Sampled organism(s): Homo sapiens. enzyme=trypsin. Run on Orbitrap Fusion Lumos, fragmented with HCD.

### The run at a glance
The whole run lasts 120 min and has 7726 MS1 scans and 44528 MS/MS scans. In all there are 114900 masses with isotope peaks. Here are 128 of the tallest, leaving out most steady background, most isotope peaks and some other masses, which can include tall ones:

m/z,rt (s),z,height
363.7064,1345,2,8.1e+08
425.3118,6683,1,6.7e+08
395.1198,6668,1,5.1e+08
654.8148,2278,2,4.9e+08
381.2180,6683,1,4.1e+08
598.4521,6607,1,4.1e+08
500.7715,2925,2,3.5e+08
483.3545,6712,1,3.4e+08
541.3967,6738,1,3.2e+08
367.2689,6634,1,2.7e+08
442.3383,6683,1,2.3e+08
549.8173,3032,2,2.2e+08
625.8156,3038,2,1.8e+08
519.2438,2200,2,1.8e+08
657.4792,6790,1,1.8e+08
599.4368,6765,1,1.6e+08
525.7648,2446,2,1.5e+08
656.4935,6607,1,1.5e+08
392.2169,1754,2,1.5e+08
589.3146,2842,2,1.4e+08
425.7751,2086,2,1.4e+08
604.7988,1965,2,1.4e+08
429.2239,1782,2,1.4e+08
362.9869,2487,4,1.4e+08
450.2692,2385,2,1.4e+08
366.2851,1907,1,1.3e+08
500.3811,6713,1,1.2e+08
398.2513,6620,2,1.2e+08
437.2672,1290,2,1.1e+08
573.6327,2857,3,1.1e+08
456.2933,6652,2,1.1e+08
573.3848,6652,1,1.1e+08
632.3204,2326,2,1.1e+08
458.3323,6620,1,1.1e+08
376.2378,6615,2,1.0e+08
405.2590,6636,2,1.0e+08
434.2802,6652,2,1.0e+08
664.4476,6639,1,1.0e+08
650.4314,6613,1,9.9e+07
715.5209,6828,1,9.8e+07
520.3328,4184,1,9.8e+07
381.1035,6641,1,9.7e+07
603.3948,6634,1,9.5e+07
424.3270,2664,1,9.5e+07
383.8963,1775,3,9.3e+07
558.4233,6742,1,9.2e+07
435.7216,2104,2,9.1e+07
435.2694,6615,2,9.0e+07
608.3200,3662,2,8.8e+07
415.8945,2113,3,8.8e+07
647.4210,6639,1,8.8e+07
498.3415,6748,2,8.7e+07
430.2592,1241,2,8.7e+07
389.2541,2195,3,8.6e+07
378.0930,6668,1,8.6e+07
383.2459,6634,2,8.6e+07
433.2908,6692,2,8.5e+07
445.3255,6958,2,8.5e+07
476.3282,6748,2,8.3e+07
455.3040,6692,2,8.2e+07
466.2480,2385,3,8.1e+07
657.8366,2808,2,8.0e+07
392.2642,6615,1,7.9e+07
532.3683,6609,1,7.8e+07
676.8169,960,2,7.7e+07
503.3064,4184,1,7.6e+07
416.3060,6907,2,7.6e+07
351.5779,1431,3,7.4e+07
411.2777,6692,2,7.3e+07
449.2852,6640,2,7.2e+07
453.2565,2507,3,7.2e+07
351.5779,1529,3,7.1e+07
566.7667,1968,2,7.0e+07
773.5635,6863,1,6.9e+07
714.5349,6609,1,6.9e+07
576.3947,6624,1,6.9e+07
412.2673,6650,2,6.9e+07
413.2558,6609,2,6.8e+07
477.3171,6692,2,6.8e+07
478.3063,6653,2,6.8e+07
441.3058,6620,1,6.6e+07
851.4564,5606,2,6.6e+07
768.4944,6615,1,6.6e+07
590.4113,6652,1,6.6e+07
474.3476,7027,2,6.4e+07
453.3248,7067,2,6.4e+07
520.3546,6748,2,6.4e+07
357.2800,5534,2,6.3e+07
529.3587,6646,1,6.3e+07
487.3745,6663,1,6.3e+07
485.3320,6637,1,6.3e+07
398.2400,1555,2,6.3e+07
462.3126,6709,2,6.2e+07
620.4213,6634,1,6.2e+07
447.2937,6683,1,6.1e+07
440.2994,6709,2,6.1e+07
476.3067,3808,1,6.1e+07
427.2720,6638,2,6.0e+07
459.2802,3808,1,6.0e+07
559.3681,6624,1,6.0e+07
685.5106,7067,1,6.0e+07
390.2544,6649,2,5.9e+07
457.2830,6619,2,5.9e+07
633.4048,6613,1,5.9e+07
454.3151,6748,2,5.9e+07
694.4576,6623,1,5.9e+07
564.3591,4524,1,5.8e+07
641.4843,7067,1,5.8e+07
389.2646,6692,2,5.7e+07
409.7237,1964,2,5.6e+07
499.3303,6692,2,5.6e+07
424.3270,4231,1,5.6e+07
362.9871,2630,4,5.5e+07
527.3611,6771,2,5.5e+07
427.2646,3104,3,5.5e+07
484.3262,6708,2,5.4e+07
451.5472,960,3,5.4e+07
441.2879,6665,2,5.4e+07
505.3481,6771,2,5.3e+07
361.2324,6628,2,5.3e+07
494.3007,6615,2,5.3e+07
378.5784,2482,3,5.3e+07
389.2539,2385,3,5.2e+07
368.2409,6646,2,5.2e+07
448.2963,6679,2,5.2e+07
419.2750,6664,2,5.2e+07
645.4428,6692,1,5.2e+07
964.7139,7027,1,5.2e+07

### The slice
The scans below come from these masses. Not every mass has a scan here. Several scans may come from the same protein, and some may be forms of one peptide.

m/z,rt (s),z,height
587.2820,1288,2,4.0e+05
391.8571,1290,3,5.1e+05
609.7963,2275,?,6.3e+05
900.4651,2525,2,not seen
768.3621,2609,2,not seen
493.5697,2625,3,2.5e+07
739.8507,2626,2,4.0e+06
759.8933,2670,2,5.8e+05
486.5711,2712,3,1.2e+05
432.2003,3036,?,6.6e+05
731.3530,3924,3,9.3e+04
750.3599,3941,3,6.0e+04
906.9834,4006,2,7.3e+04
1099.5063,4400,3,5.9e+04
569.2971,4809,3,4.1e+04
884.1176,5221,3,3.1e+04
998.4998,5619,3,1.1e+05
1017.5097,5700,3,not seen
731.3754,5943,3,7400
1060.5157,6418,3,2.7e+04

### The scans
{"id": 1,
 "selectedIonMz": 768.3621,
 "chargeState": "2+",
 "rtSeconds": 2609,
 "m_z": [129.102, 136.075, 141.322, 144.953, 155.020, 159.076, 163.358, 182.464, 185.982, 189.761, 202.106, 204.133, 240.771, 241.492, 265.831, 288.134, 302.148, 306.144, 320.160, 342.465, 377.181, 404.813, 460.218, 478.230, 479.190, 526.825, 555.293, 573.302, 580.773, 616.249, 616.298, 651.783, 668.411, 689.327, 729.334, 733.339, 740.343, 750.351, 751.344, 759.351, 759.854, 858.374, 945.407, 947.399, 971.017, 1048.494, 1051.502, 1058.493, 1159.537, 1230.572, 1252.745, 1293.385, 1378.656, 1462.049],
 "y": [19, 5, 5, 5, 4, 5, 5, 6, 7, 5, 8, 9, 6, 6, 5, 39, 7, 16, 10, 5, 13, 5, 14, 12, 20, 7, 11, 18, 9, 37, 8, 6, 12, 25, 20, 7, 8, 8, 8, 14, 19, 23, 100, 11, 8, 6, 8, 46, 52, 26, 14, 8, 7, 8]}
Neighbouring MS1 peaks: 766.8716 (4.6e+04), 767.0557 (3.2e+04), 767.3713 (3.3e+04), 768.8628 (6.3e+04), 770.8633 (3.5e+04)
Peak labels:
945.407 → y7
1159.537 → y9
1058.493 → y8
288.134 → b3-H2O
616.249 → y4
1230.572 → y10
689.327 → y11(2+)
858.374 → y6
479.190 → y3
729.334 → y5
129.102 → y1-H2O
759.854 → precursor-H2O(2+) 13C
573.302 → b6-H2O
306.144 → b3
759.351 → precursor-H2O(2+)
460.218 → b5-H2O
377.181 → b4
478.230 → b5
320.160 → int(TFA)
302.148 → int(TFA-H2O)
159.076 → b2
Leading candidate: GTFATLSELHC[+57.0215]D[+57.0215]K
Estimated probability: 65%
Not ruled out: GTFATLSELHC[+57.0215]DK[+57.0215] - 5%
Same sequence; the site is what is uncertain.
Protein: Hemoglobin subunit beta (HBB, P68871) (or a close relative), if the peptide is right

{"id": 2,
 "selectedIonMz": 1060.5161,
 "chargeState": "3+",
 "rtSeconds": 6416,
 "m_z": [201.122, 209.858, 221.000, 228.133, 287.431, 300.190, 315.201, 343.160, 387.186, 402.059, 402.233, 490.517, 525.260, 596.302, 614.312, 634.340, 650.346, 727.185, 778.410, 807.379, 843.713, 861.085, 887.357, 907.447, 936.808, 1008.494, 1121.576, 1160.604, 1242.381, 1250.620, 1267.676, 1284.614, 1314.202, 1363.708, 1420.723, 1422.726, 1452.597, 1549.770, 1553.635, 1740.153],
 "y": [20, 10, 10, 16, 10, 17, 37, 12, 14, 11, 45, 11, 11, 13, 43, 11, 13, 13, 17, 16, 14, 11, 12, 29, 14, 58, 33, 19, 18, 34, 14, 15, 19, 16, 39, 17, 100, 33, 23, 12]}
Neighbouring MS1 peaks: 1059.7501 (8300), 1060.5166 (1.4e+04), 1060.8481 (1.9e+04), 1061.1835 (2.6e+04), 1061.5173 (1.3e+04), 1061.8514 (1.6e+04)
Peak labels:
1008.494 → y9
402.233 → y4
614.312 → b6
1420.723 → y13
315.201 → y3
1250.620 → y11
1549.770 → y14
1121.576 → y10
907.447 → y8
201.122 → b2
778.410 → y7
300.190 → b3
228.133 → int(VQ)
1363.708 → y12
596.302 → b6-H2O
650.346 → y6
343.160 → int(VQD)
525.260 → b5-H2O
Leading candidate: SLVQDAPLSDC[+57.0215]TETIEGLELTEQTFSPAK
Estimated probability: 99%
Protein: Isoform 4 of Alpha-adducin (ADD1, P35611-4)

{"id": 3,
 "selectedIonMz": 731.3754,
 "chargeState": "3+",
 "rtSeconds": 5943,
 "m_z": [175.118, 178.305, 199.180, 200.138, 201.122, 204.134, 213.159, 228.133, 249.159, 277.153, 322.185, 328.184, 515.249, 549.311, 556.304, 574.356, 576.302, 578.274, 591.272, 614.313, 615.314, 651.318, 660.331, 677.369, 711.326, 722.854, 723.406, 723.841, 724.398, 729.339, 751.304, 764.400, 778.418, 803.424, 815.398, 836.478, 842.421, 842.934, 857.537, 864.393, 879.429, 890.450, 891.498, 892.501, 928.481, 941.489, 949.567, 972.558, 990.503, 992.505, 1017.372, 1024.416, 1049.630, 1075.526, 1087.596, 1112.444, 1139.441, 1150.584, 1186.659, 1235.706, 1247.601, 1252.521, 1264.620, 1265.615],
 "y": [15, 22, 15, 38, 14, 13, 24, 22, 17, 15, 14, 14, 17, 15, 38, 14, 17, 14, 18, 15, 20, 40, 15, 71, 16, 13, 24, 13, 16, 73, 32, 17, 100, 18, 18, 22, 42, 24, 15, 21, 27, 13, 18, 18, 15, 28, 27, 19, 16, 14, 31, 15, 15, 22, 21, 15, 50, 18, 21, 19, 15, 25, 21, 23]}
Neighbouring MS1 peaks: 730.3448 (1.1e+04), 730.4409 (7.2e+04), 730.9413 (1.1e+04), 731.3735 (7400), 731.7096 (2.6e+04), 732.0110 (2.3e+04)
Peak labels:
778.418 → y7
677.369 → y6
200.138 → a2
556.304 → b5
1265.615 → y13 13C
228.133 → b2
1264.620 → y13
815.398 → b7
892.501 → y8 13C
891.498 → y8
1150.584 → y11
1247.601 → y13-NH3
175.118 → y1
928.481 → b8
549.311 → y4
322.185 → y2
Leading candidate: [+57.0215]-GITNLC[+57.0215]VIGGDGSLTGANIFR
Estimated probability: 50%
Not ruled out: [+57.0215]-GITNLC[+57.0215]VIGGDGSLTGANLFR - 25%
I/L variants: identical fragment masses.
Protein: ATP-dependent 6-phosphofructokinase, platelet type (PFKP, Q01813) (or a close relative), if the peptide is right

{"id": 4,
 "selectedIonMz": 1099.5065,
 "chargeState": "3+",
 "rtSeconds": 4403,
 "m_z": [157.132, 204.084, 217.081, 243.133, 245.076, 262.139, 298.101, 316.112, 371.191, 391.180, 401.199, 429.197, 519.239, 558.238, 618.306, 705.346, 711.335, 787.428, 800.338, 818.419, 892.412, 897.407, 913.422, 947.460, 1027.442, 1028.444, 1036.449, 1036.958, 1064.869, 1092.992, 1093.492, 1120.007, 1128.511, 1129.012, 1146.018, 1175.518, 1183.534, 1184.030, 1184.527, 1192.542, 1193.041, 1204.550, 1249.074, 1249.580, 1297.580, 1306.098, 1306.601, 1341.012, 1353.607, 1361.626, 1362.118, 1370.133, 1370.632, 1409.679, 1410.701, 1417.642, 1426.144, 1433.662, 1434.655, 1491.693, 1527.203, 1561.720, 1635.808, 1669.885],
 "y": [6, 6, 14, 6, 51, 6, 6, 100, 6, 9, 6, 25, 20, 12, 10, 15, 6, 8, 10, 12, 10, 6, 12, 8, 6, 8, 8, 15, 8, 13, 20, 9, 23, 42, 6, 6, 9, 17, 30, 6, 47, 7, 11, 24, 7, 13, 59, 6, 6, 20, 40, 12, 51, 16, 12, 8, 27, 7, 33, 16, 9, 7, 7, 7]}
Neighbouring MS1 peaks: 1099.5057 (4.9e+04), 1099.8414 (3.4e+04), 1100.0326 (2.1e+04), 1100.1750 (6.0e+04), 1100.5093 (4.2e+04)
Peak labels:
316.112 → b3
245.076 → b2
1129.012 → y19(2+) 13C
1362.118 → y23-NH3(2+) 13C
1434.655 → y24(2+)
1184.527 → y20-NH3(2+) 13C
1426.144 → y24-NH3(2+)
429.197 → b4
1249.580 → y21(2+) 13C
1128.511 → y19(2+)
1361.626 → y23-NH3(2+)
519.239 → y4
1093.492 → precursor-H2O(3+)
1184.030 → y20-NH3(2+)
1036.958 → y17(2+) 13C
217.081 → a2
1306.098 → y22(2+)
1092.992 → y18(2+)
913.422 → b8
558.238 → b5
1370.133 → y23(2+)
818.419 → y7
1249.074 → y21(2+)
800.338 → b7
618.306 → y5
391.180 → y3
1120.007 → y19-NH3(2+)
1183.534 → y20-H2O(2+)
947.460 → y8
1036.449 → y17(2+)
1433.662 → y12
1297.580 → y22-NH3(2+)
1561.720 → y13
1175.518 → b20(2+)
262.139 → y2
401.199 → y7-NH3(2+)
371.191 → int(LEQ)
1027.442 → y17-H2O(2+)
298.101 → b3-H2O
1192.542 → y20(2+)
243.133 → int(LE)
Leading candidate: DEALEQNIQALEEN[+0.9840]HQTQEQESLVQEDK
Estimated probability: 85%
Protein: Microtubule-associated protein 1A (MAP1A, P78559)

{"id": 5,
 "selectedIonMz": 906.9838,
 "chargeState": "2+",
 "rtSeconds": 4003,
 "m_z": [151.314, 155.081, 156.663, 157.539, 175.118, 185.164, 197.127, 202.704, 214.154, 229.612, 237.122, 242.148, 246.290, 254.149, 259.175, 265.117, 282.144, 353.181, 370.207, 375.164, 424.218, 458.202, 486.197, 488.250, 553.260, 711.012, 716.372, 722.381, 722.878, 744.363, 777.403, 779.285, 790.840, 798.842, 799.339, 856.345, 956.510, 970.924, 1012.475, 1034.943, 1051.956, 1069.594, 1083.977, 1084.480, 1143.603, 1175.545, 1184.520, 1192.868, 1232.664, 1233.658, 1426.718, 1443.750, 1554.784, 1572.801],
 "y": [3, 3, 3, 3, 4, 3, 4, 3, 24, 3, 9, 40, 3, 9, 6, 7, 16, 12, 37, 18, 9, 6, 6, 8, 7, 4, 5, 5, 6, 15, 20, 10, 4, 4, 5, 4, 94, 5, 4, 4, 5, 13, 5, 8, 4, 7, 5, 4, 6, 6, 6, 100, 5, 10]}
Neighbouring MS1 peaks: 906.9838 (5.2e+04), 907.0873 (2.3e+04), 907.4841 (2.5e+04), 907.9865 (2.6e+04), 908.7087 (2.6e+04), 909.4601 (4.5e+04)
Peak labels:
1443.750 → y12
956.510 → y8
242.148 → b2
370.207 → b3
214.154 → a2
777.403 → y13-H2O(2+)
375.164 → int(PNY)
744.363 → b6
1069.594 → y9
353.181 → b3-NH3
488.250 → int(PNYI)
1233.658 → y10 13C
1232.664 → y10
1426.718 → y12-NH3
722.878 → y12(2+) 13C
1554.784 → y13-NH3
722.381 → y12(2+)
716.372 → a6
175.118 → y1
Leading candidate: [+57.0215]-IAQPNYIPTQQDVLR
Estimated probability: 75%
Protein: Guanine nucleotide-binding protein G(i) subunit alpha-1 (GNAI1, P63096), if the peptide is right

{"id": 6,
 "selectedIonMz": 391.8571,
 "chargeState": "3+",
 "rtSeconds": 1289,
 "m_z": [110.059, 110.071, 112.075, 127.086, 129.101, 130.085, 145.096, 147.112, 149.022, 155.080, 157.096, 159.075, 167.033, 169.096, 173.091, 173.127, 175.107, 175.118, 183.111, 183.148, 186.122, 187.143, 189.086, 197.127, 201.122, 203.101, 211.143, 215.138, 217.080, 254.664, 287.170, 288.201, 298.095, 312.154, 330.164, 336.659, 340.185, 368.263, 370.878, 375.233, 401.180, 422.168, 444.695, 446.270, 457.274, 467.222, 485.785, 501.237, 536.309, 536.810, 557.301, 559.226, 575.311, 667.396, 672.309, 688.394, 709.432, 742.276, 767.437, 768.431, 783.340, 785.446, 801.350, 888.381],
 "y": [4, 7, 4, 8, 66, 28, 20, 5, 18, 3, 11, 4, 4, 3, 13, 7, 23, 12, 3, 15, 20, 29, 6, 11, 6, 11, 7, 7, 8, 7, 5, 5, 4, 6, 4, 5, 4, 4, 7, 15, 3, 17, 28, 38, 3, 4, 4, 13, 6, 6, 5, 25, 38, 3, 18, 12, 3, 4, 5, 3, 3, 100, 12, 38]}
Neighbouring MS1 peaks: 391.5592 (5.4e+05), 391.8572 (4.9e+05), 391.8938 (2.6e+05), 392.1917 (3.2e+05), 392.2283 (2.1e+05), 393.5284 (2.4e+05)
Peak labels:
129.101 → y1-H2O
888.381 → y7
444.695 → y7(2+)
130.085 → y1-NH3
559.226 → y4
145.096 → a2
672.309 → y5
422.168 → y3
501.237 → y8(2+)
173.091 → b2
801.350 → y6
110.071 → imm. H
312.154 → int(LSE-H2O)
147.112 → y1
336.659 → y5(2+)
467.222 → int(SELH)
330.164 → int(LSE)
155.080 → b2-H2O
783.340 → y6-H2O
401.180 → y6(2+)
Leading candidate: ATLSELHC[+57.0215]DK
Estimated probability: 99%
Protein: Hemoglobin subunit beta (HBB, P68871) (or a close relative)

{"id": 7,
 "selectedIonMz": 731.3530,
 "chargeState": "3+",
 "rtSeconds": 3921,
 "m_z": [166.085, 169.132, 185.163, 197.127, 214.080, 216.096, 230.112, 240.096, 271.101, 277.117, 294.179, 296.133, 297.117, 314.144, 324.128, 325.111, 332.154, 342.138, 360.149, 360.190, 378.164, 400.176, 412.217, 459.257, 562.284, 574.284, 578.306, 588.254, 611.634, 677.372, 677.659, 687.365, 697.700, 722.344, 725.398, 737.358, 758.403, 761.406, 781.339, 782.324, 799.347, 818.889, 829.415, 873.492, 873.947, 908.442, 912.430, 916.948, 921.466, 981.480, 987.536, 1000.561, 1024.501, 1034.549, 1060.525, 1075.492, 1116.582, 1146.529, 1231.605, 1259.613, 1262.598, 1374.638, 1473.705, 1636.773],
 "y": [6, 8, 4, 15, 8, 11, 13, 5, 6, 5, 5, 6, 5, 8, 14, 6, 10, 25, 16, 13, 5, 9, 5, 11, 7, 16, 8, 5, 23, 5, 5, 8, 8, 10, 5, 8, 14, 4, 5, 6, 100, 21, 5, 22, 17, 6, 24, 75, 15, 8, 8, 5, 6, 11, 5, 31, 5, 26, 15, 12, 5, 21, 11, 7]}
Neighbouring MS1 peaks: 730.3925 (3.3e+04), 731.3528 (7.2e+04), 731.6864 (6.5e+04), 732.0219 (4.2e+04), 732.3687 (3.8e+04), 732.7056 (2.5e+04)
Peak labels:
799.347 → y7
916.948 → y16(2+)
1075.492 → y9
1146.529 → y10
342.138 → b5-H2O
912.430 → y8
1374.638 → y12
818.889 → y14(2+)
574.284 → int(PVYVD)
360.149 → b5
197.127 → int(PV)
360.190 → int(PVY)
1259.613 → y11
459.257 → int(PVYV)
216.096 → int(SGA)
1473.705 → y13
332.154 → a5
400.176 → y7(2+)
169.132 → int(PV-CO)
214.080 → b3-H2O
687.365 → int(PVYVDL)
737.358 → y13(2+)
1636.773 → y14
908.442 → y16-NH3(2+)
782.324 → y7-NH3
271.101 → b4-H2O
1024.501 → y19(2+)
1262.598 → b13-H2O
588.254 → y5
378.164 → int(YVD)
781.339 → y7-H2O
Leading candidate: GSSGAPVYVDLAYIPNHC[+57.0215]SGK
Estimated probability: 99%
Protein: Microtubule-associated protein 1A (MAP1A, P78559)

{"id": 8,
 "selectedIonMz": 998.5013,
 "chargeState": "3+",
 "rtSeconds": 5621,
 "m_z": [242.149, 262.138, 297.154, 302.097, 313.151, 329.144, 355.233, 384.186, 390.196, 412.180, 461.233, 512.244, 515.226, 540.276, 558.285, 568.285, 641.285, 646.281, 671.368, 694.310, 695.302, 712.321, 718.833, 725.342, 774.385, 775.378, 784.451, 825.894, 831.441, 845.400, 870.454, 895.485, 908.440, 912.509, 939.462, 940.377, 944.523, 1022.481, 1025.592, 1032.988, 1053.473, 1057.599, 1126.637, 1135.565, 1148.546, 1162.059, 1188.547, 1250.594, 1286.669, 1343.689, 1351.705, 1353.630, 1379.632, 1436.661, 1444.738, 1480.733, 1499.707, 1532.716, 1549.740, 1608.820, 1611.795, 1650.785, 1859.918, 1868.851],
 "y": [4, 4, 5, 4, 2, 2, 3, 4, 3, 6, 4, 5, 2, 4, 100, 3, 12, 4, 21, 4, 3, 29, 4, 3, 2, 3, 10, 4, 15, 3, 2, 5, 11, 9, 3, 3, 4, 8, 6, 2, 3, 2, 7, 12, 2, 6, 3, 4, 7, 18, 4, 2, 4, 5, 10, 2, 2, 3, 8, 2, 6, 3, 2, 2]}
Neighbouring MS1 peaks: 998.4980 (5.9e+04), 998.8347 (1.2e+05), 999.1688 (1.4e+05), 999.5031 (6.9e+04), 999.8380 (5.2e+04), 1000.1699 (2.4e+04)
Peak labels:
558.285 → y5
712.321 → b7
671.368 → y6
1343.689 → y12
641.285 → b6
1135.565 → b11
908.440 → b9
1444.738 → y13
784.451 → y7
912.509 → y8
1549.740 → b15
1022.481 → b10
1126.637 → y10
1286.669 → y11
1025.592 → y9
412.180 → int(PAQD)
895.485 → y8-NH3
1436.661 → b14
512.244 → b5
297.154 → int(PQA)
1250.594 → b12
1379.632 → b13
694.310 → b7-H2O
461.233 → y4
384.186 → b4
242.149 → int(IQ)
262.138 → y2
540.276 → y5-H2O
302.097 → int(DEG)
1650.785 → b16
695.302 → b7-NH3
355.233 → int(IQL)
390.196 → y3
1532.716 → b15-NH3
329.144 → int(AQE)
313.151 → b3
Leading candidate: SPQAQEAPVNIDEGLTGC[+57.0215]TIQLLPAQDK
Estimated probability: 95%
Protein: Microtubule-associated protein 1A (MAP1A, P78559)

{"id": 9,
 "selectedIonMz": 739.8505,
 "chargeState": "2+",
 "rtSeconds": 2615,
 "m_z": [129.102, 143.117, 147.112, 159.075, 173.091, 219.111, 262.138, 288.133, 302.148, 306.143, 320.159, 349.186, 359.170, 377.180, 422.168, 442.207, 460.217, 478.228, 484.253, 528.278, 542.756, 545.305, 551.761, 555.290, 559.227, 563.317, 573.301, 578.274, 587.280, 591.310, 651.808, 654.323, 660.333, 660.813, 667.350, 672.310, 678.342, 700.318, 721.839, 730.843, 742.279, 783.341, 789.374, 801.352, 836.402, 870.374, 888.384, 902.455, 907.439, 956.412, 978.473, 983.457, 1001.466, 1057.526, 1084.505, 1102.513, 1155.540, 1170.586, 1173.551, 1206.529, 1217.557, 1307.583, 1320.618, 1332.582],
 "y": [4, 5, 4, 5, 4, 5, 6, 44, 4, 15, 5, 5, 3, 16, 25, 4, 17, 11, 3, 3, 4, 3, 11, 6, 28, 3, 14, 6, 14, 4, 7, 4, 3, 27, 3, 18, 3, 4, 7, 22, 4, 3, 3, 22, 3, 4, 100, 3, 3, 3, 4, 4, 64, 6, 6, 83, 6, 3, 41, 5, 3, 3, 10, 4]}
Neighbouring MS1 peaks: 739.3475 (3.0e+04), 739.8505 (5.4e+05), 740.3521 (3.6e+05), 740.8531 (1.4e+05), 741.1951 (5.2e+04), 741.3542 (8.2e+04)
Relative to scan 6, the neutral mass is about 305.14 Da heavier. Recurring here: scan 6's y1, y3, y4, y5, y6 and y7. Moved by the same mass: scan 6's b2 to 478.228 (b5 here).
Peak labels:
888.384 → y7
1102.513 → y9
1001.466 → y8
288.133 → b3-H2O
1173.551 → y10
559.227 → y4
660.813 → y11(2+)
422.168 → y3
801.352 → y6
730.843 → precursor-H2O(2+)
672.310 → y5
460.217 → b5-H2O
377.180 → b4
306.143 → b3
573.301 → b6-H2O
587.280 → y10(2+)
478.228 → b5
551.761 → y9(2+)
1320.618 → y11
651.808 → y11-H2O(2+)
1057.526 → b10
262.138 → y2
578.274 → y10-H2O(2+)
1084.505 → y9-H2O
1155.540 → y10-H2O
320.159 → int(TFA)
349.186 → a4
159.075 → b2
219.111 → int(FA)
147.112 → y1
870.374 → y7-H2O
591.310 → b6
542.756 → y9-H2O(2+)
1332.582 → b12
983.457 → y8-H2O
302.148 → int(TFA-H2O)
129.102 → y1-H2O
173.091 → int(AT)
660.333 → b7-H2O
1217.557 → b11
359.170 → b4-H2O
678.342 → b7
902.455 → b9-H2O
783.341 → y6-H2O
789.374 → b8-H2O
563.317 → a6
Leading candidate: GTFATLSELHC[+57.0215]DK
Estimated probability: 99%
Protein: Hemoglobin subunit beta (HBB, P68871) (or a close relative)

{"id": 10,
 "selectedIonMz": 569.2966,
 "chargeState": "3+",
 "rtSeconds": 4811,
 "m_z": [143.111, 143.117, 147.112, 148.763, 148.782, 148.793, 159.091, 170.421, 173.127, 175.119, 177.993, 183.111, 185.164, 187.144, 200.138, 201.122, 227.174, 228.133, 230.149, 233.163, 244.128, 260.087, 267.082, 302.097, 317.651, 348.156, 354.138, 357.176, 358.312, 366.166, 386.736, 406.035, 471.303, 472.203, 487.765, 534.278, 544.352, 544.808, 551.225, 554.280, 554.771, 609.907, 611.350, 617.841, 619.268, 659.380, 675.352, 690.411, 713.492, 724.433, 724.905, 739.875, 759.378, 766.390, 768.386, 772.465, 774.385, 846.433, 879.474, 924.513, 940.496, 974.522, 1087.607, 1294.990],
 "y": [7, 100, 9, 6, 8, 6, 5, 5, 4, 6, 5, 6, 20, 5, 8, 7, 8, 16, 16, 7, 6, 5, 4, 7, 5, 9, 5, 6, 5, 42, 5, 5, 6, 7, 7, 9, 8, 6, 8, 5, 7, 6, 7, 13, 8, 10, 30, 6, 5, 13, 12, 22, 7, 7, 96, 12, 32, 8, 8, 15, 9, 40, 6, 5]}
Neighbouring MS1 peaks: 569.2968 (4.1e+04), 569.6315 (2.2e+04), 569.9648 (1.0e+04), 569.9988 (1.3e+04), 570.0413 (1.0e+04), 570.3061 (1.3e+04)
Peak labels:
143.117 → a1
768.386 → y13(2+)
974.522 → y8
675.352 → y11(2+)
739.875 → y12(2+)
228.133 → b2
617.841 → y10(2+)
772.465 → y6
659.380 → y5
147.112 → y1
200.138 → a2
544.352 → y4
619.268 → b5
201.122 → int(IS)
759.378 → y13-H2O(2+)
487.765 → y8(2+)
472.203 → b4
302.097 → int(GED)
357.176 → b3
1087.607 → y9
183.111 → int(IS-H2O)
386.736 → y6(2+)
173.127 → int(IS-CO)
Leading candidate: [+57.0215]-IGEDFISDLDQLRK
Estimated probability: 85%
Protein: Glycogen phosphorylase, muscle form (PYGM, P11217)

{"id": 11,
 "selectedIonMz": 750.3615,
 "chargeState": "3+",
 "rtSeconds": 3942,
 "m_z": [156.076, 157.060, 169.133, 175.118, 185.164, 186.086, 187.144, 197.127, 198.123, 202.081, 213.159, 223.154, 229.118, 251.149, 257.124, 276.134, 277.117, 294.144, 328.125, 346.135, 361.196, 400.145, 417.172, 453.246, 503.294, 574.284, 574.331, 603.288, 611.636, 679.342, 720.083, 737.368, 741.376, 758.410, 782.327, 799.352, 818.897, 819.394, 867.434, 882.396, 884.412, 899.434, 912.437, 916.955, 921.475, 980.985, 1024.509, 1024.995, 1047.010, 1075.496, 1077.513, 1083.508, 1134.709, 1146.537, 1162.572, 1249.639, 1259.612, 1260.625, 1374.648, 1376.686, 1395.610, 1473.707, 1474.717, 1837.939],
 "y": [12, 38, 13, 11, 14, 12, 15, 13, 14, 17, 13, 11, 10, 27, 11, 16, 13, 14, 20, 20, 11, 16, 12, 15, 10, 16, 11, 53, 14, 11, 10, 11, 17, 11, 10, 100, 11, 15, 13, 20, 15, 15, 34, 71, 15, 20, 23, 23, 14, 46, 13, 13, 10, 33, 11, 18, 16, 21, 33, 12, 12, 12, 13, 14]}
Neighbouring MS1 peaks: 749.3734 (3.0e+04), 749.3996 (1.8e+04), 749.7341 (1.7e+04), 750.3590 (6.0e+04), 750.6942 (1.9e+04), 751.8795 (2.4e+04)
Compared with scan 7, the neutral mass is about 57.03 Da heavier. Shared peaks include scan 7's y10, y11, y12, y13, y13(2+), y14(2+), y16(2+) and y19(2+). Shifted by that mass: that scan's b5 to 417.172.
Peak labels:
799.352 → y7
916.955 → y16(2+)
1075.496 → y9
912.437 → y8
1374.648 → y12
1146.537 → y10
1024.509 → y19(2+)
1260.625 → y11 13C
346.135 → b4
328.125 → b4-H2O
980.985 → y18(2+)
202.081 → b2
1259.612 → y11
574.284 → int(PVYVD)
819.394 → y14(2+) 13C
169.133 → int(PV-CO)
1474.717 → y13 13C
197.127 → int(PV)
417.172 → b5
1473.707 → y13
737.368 → y13(2+)
818.897 → y14(2+)
229.118 → int(DL)
782.327 → y7-NH3
Leading candidate: [+57.0215]-GSSGAPVYVDLAYIPNHC[+57.0215]SGK
Estimated probability: 65%
Protein: Microtubule-associated protein 1A (MAP1A, P78559), if the peptide is right

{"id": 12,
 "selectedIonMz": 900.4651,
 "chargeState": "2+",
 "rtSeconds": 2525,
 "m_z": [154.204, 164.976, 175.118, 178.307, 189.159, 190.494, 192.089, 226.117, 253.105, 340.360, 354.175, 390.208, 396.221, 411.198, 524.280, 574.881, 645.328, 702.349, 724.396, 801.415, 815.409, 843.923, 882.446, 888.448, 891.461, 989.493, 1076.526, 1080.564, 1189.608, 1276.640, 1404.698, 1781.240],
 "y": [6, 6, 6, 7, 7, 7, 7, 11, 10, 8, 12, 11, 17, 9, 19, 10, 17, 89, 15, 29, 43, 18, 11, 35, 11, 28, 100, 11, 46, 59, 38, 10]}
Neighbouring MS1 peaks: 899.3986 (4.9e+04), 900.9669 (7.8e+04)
Peak labels:
1076.526 → y11
702.349 → y7
1276.640 → y13
1189.608 → y12
815.409 → y16(2+)
1404.698 → y14
888.448 → y9
801.415 → y8
989.493 → y10
524.280 → b5
843.923 → y17(2+)
396.221 → b4
645.328 → y6
724.396 → b7
354.175 → int(PQQ)
1080.564 → b11-H2O
891.461 → precursor-H2O(2+)
390.208 → y3
226.117 → int(PQ)
411.198 → int(GPQQ)
175.118 → y1
Leading candidate: IGPQQSISTSVGPSASQR
Estimated probability: 99%
Protein: Ras-related protein Rab-2B (RAB2B, Q8WUD1)

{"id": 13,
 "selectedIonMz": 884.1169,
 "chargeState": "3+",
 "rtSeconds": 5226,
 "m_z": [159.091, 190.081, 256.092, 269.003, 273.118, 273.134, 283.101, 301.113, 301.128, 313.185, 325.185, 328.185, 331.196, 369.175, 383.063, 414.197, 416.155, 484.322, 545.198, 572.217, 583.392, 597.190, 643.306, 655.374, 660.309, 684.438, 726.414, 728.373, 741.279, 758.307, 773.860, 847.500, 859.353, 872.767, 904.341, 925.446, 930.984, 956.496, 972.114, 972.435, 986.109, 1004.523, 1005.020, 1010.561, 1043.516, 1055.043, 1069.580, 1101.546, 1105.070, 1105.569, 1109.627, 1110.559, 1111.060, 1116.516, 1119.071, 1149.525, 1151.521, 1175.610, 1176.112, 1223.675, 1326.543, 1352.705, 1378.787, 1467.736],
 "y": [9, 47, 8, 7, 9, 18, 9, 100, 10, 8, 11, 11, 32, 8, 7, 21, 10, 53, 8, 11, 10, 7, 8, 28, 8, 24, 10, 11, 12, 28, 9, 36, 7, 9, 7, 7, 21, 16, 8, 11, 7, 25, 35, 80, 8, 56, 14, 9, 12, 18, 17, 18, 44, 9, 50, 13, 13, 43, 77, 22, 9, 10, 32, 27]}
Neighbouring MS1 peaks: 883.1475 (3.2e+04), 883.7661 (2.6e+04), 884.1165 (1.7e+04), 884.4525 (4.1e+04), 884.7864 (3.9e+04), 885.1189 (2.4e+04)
Peak labels:
301.113 → b2
1176.112 → y21(2+) 13C
1055.043 → y19(2+)
1119.071 → y20(2+)
1111.060 → y20-NH3(2+) 13C
1175.610 → y21(2+)
1005.020 → y18(2+) 13C
1378.787 → y13
331.196 → y3
655.374 → y6
1004.523 → y18(2+)
414.197 → b3
930.984 → y17(2+)
1110.559 → y20-NH3(2+)
956.496 → y9
1069.580 → y10
325.185 → int(PLN)
726.414 → y7
273.118 → a2
283.101 → b2-H2O
643.306 → b5
313.185 → y3-H2O
Leading candidate: [+57.0215]-DQLQTFSEEHPVLLTEAPLNPSK
Estimated probability: 55%
Not ruled out: D[+57.0215]QLQTFSEEHPVLLTEAPLNPSK - 15%
Same sequence; the site is what is uncertain.
Protein: Beta-centractin (ACTR1B, P42025), if the peptide is right

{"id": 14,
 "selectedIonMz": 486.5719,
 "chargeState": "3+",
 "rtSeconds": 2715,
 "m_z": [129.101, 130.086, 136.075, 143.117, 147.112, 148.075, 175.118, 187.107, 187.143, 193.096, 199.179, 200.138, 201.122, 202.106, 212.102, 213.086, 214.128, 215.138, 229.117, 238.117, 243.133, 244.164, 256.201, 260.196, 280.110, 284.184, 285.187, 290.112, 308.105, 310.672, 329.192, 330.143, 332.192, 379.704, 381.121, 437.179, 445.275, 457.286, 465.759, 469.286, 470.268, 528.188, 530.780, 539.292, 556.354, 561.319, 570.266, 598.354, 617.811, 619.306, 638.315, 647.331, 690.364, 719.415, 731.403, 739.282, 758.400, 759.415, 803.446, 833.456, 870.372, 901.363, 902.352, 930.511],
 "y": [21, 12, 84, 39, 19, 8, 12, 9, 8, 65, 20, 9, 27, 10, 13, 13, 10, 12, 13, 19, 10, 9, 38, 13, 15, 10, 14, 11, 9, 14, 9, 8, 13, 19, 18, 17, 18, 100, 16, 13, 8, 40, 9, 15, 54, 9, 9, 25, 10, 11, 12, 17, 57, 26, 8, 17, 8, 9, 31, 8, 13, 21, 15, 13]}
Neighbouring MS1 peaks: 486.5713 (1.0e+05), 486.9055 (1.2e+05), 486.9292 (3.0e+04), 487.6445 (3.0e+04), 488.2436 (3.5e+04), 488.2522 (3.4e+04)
Peak labels:
457.286 → y4
136.075 → imm. Y
193.096 → a1
556.354 → y5
528.188 → b3
719.415 → y6
129.101 → y1-H2O
147.112 → y1
381.121 → b2
739.282 → b5
465.759 → y8(2+)
539.292 → y9(2+)
902.352 → b6
280.110 → int(C[+57.0215]F-CO)
930.511 → y8
212.102 → int(PN)
130.086 → y1-NH3
619.306 → y10(2+)
214.128 → int(GR)
244.164 → y2
308.105 → int(C[+57.0215]F)
530.780 → y9-NH3(2+)
833.456 → y7
Leading candidate: [+57.0215]-YC[+57.0215]FPNYVGRPK
Estimated probability: 90%
Protein: Beta-centractin (ACTR1B, P42025) (or a close relative)

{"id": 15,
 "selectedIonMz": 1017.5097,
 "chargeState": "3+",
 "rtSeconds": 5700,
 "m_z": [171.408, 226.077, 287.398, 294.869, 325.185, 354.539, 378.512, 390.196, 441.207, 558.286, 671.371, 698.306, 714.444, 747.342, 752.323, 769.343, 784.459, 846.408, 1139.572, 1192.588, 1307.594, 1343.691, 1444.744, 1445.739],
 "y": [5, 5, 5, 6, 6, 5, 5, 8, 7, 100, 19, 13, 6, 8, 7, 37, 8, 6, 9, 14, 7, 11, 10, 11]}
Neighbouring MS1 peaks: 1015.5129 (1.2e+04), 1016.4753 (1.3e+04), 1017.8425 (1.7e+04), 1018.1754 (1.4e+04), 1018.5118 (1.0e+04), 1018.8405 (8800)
Peak labels:
558.286 → y5
769.343 → b7
671.371 → y6
1192.588 → b11
698.306 → b6
1343.691 → y12
1445.739 → y13 13C
1444.744 → y13
390.196 → y3
784.459 → y7
441.207 → b4
752.323 → b7-NH3
Leading candidate: [+57.0215]-SPQAQEAPVNIDEGLTGC[+57.0215]TIQLLPAQDK
Estimated probability: 35%
Protein: Microtubule-associated protein 1A (MAP1A, P78559), if the peptide is right

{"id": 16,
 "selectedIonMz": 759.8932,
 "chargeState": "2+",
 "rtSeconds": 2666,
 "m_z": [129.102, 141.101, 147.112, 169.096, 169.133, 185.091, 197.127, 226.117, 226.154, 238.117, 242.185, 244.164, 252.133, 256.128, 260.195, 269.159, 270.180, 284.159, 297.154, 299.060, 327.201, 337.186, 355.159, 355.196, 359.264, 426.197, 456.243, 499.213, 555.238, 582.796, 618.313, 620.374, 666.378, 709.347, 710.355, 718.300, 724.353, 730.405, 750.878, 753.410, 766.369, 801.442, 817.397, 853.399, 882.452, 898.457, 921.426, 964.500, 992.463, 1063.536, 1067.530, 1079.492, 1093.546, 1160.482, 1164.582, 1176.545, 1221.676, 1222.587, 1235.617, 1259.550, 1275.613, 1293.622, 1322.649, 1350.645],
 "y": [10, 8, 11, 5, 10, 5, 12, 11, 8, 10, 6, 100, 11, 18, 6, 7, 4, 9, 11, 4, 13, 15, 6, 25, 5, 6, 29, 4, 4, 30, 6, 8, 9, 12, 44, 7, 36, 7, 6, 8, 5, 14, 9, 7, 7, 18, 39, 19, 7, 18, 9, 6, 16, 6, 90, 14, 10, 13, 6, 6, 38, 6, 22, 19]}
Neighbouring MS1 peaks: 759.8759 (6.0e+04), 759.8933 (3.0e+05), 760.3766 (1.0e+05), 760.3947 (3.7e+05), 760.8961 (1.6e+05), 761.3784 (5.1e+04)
Peak labels:
244.164 → y2
1164.582 → y11
710.355 → y14(2+)
1275.613 → b13
582.796 → y11(2+)
456.243 → y4
355.196 → b4
1322.649 → y13
1063.536 → b11
256.128 → int(PSA)
337.186 → b4-H2O
327.201 → a4
197.127 → b2
147.112 → y1
129.102 → y1-H2O
169.133 → a2
238.117 → int(PSA-H2O)
1067.530 → y10
666.378 → y6
284.159 → b3
753.410 → y7
226.154 → y2-H2O
853.399 → b9
882.452 → y8
750.878 → precursor-H2O(2+)
1235.617 → y12
618.313 → y12(2+)
185.091 → int(PS)
766.369 → b8
499.213 → int(PGQES)
Leading candidate: VPSAPGQESPIPDPK
Estimated probability: 99%
Protein: Microtubule-associated protein 1A (MAP1A, P78559)
Probable second peptide in the scan: APGAEEYAQQDVLK, 2+, precursor 759.87. Ions: b2 169.096, b3 226.117, y2 260.195, b4 297.154, y3 359.264, b5 426.197, b6 555.238, b7 718.300, y6 730.405, y7 801.442, y8 964.500, y9 1093.546, b11 1160.482, y10 1222.587, b12 1259.550, y11 1293.622, y12 1350.645

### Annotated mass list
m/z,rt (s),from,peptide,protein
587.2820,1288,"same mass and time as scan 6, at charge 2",ATLSELHC[+57.0215]DK,HBB (or a close relative)
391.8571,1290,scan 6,ATLSELHC[+57.0215]DK,HBB (or a close relative)
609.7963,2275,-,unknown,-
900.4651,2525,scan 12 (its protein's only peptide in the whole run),IGPQQSISTSVGPSASQR,RAB2B (rests on one peptide)
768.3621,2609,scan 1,GTFATLSELHC[+57.0215]D[+57.0215]K (uncertain),"HBB (or a close relative), if the peptide is right"
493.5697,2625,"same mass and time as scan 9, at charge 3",GTFATLSELHC[+57.0215]DK,HBB (or a close relative)
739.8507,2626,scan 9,GTFATLSELHC[+57.0215]DK,HBB (or a close relative)
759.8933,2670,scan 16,VPSAPGQESPIPDPK,MAP1A
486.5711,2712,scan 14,[+57.0215]-YC[+57.0215]FPNYVGRPK,ACTR1B (or a close relative)
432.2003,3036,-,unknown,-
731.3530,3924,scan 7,GSSGAPVYVDLAYIPNHC[+57.0215]SGK,MAP1A
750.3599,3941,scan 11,[+57.0215]-GSSGAPVYVDLAYIPNHC[+57.0215]SGK (uncertain),"MAP1A, if the peptide is right"
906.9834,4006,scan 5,[+57.0215]-IAQPNYIPTQQDVLR (uncertain),"GNAI1, if the peptide is right"
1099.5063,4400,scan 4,DEALEQNIQALEEN[+0.9840]HQTQEQESLVQEDK,MAP1A
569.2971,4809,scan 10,[+57.0215]-IGEDFISDLDQLRK,PYGM
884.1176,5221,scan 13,[+57.0215]-DQLQTFSEEHPVLLTEAPLNPSK (uncertain),"ACTR1B, if the peptide is right"
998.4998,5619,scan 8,SPQAQEAPVNIDEGLTGC[+57.0215]TIQLLPAQDK,MAP1A
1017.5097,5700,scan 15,[+57.0215]-SPQAQEAPVNIDEGLTGC[+57.0215]TIQLLPAQDK (only a guess),"MAP1A, if the peptide is right"
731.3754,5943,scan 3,[+57.0215]-GITNLC[+57.0215]VIGGDGSLTGANIFR (only a guess),"PFKP (or a close relative), if the peptide is right"
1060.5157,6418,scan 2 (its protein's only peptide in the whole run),SLVQDAPLSDC[+57.0215]TETIEGLELTEQTFSPAK,ADD1 (rests on one peptide)

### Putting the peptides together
- Scans 4, 7, 8 and 16: 4 peptides of Microtubule-associated protein 1A (MAP1A, P78559). These scans cover residues 1069-1096, 1562-1589, 1810-1824 and 2685-2705 of its 2803 residues. Scans 11 and 15 may belong here too.
- Scans 6 and 9: 2 peptides of Hemoglobin subunit beta (HBB, P68871). These scans cover residues 84-96 of its 147 residues. Scan 1 may belong here too.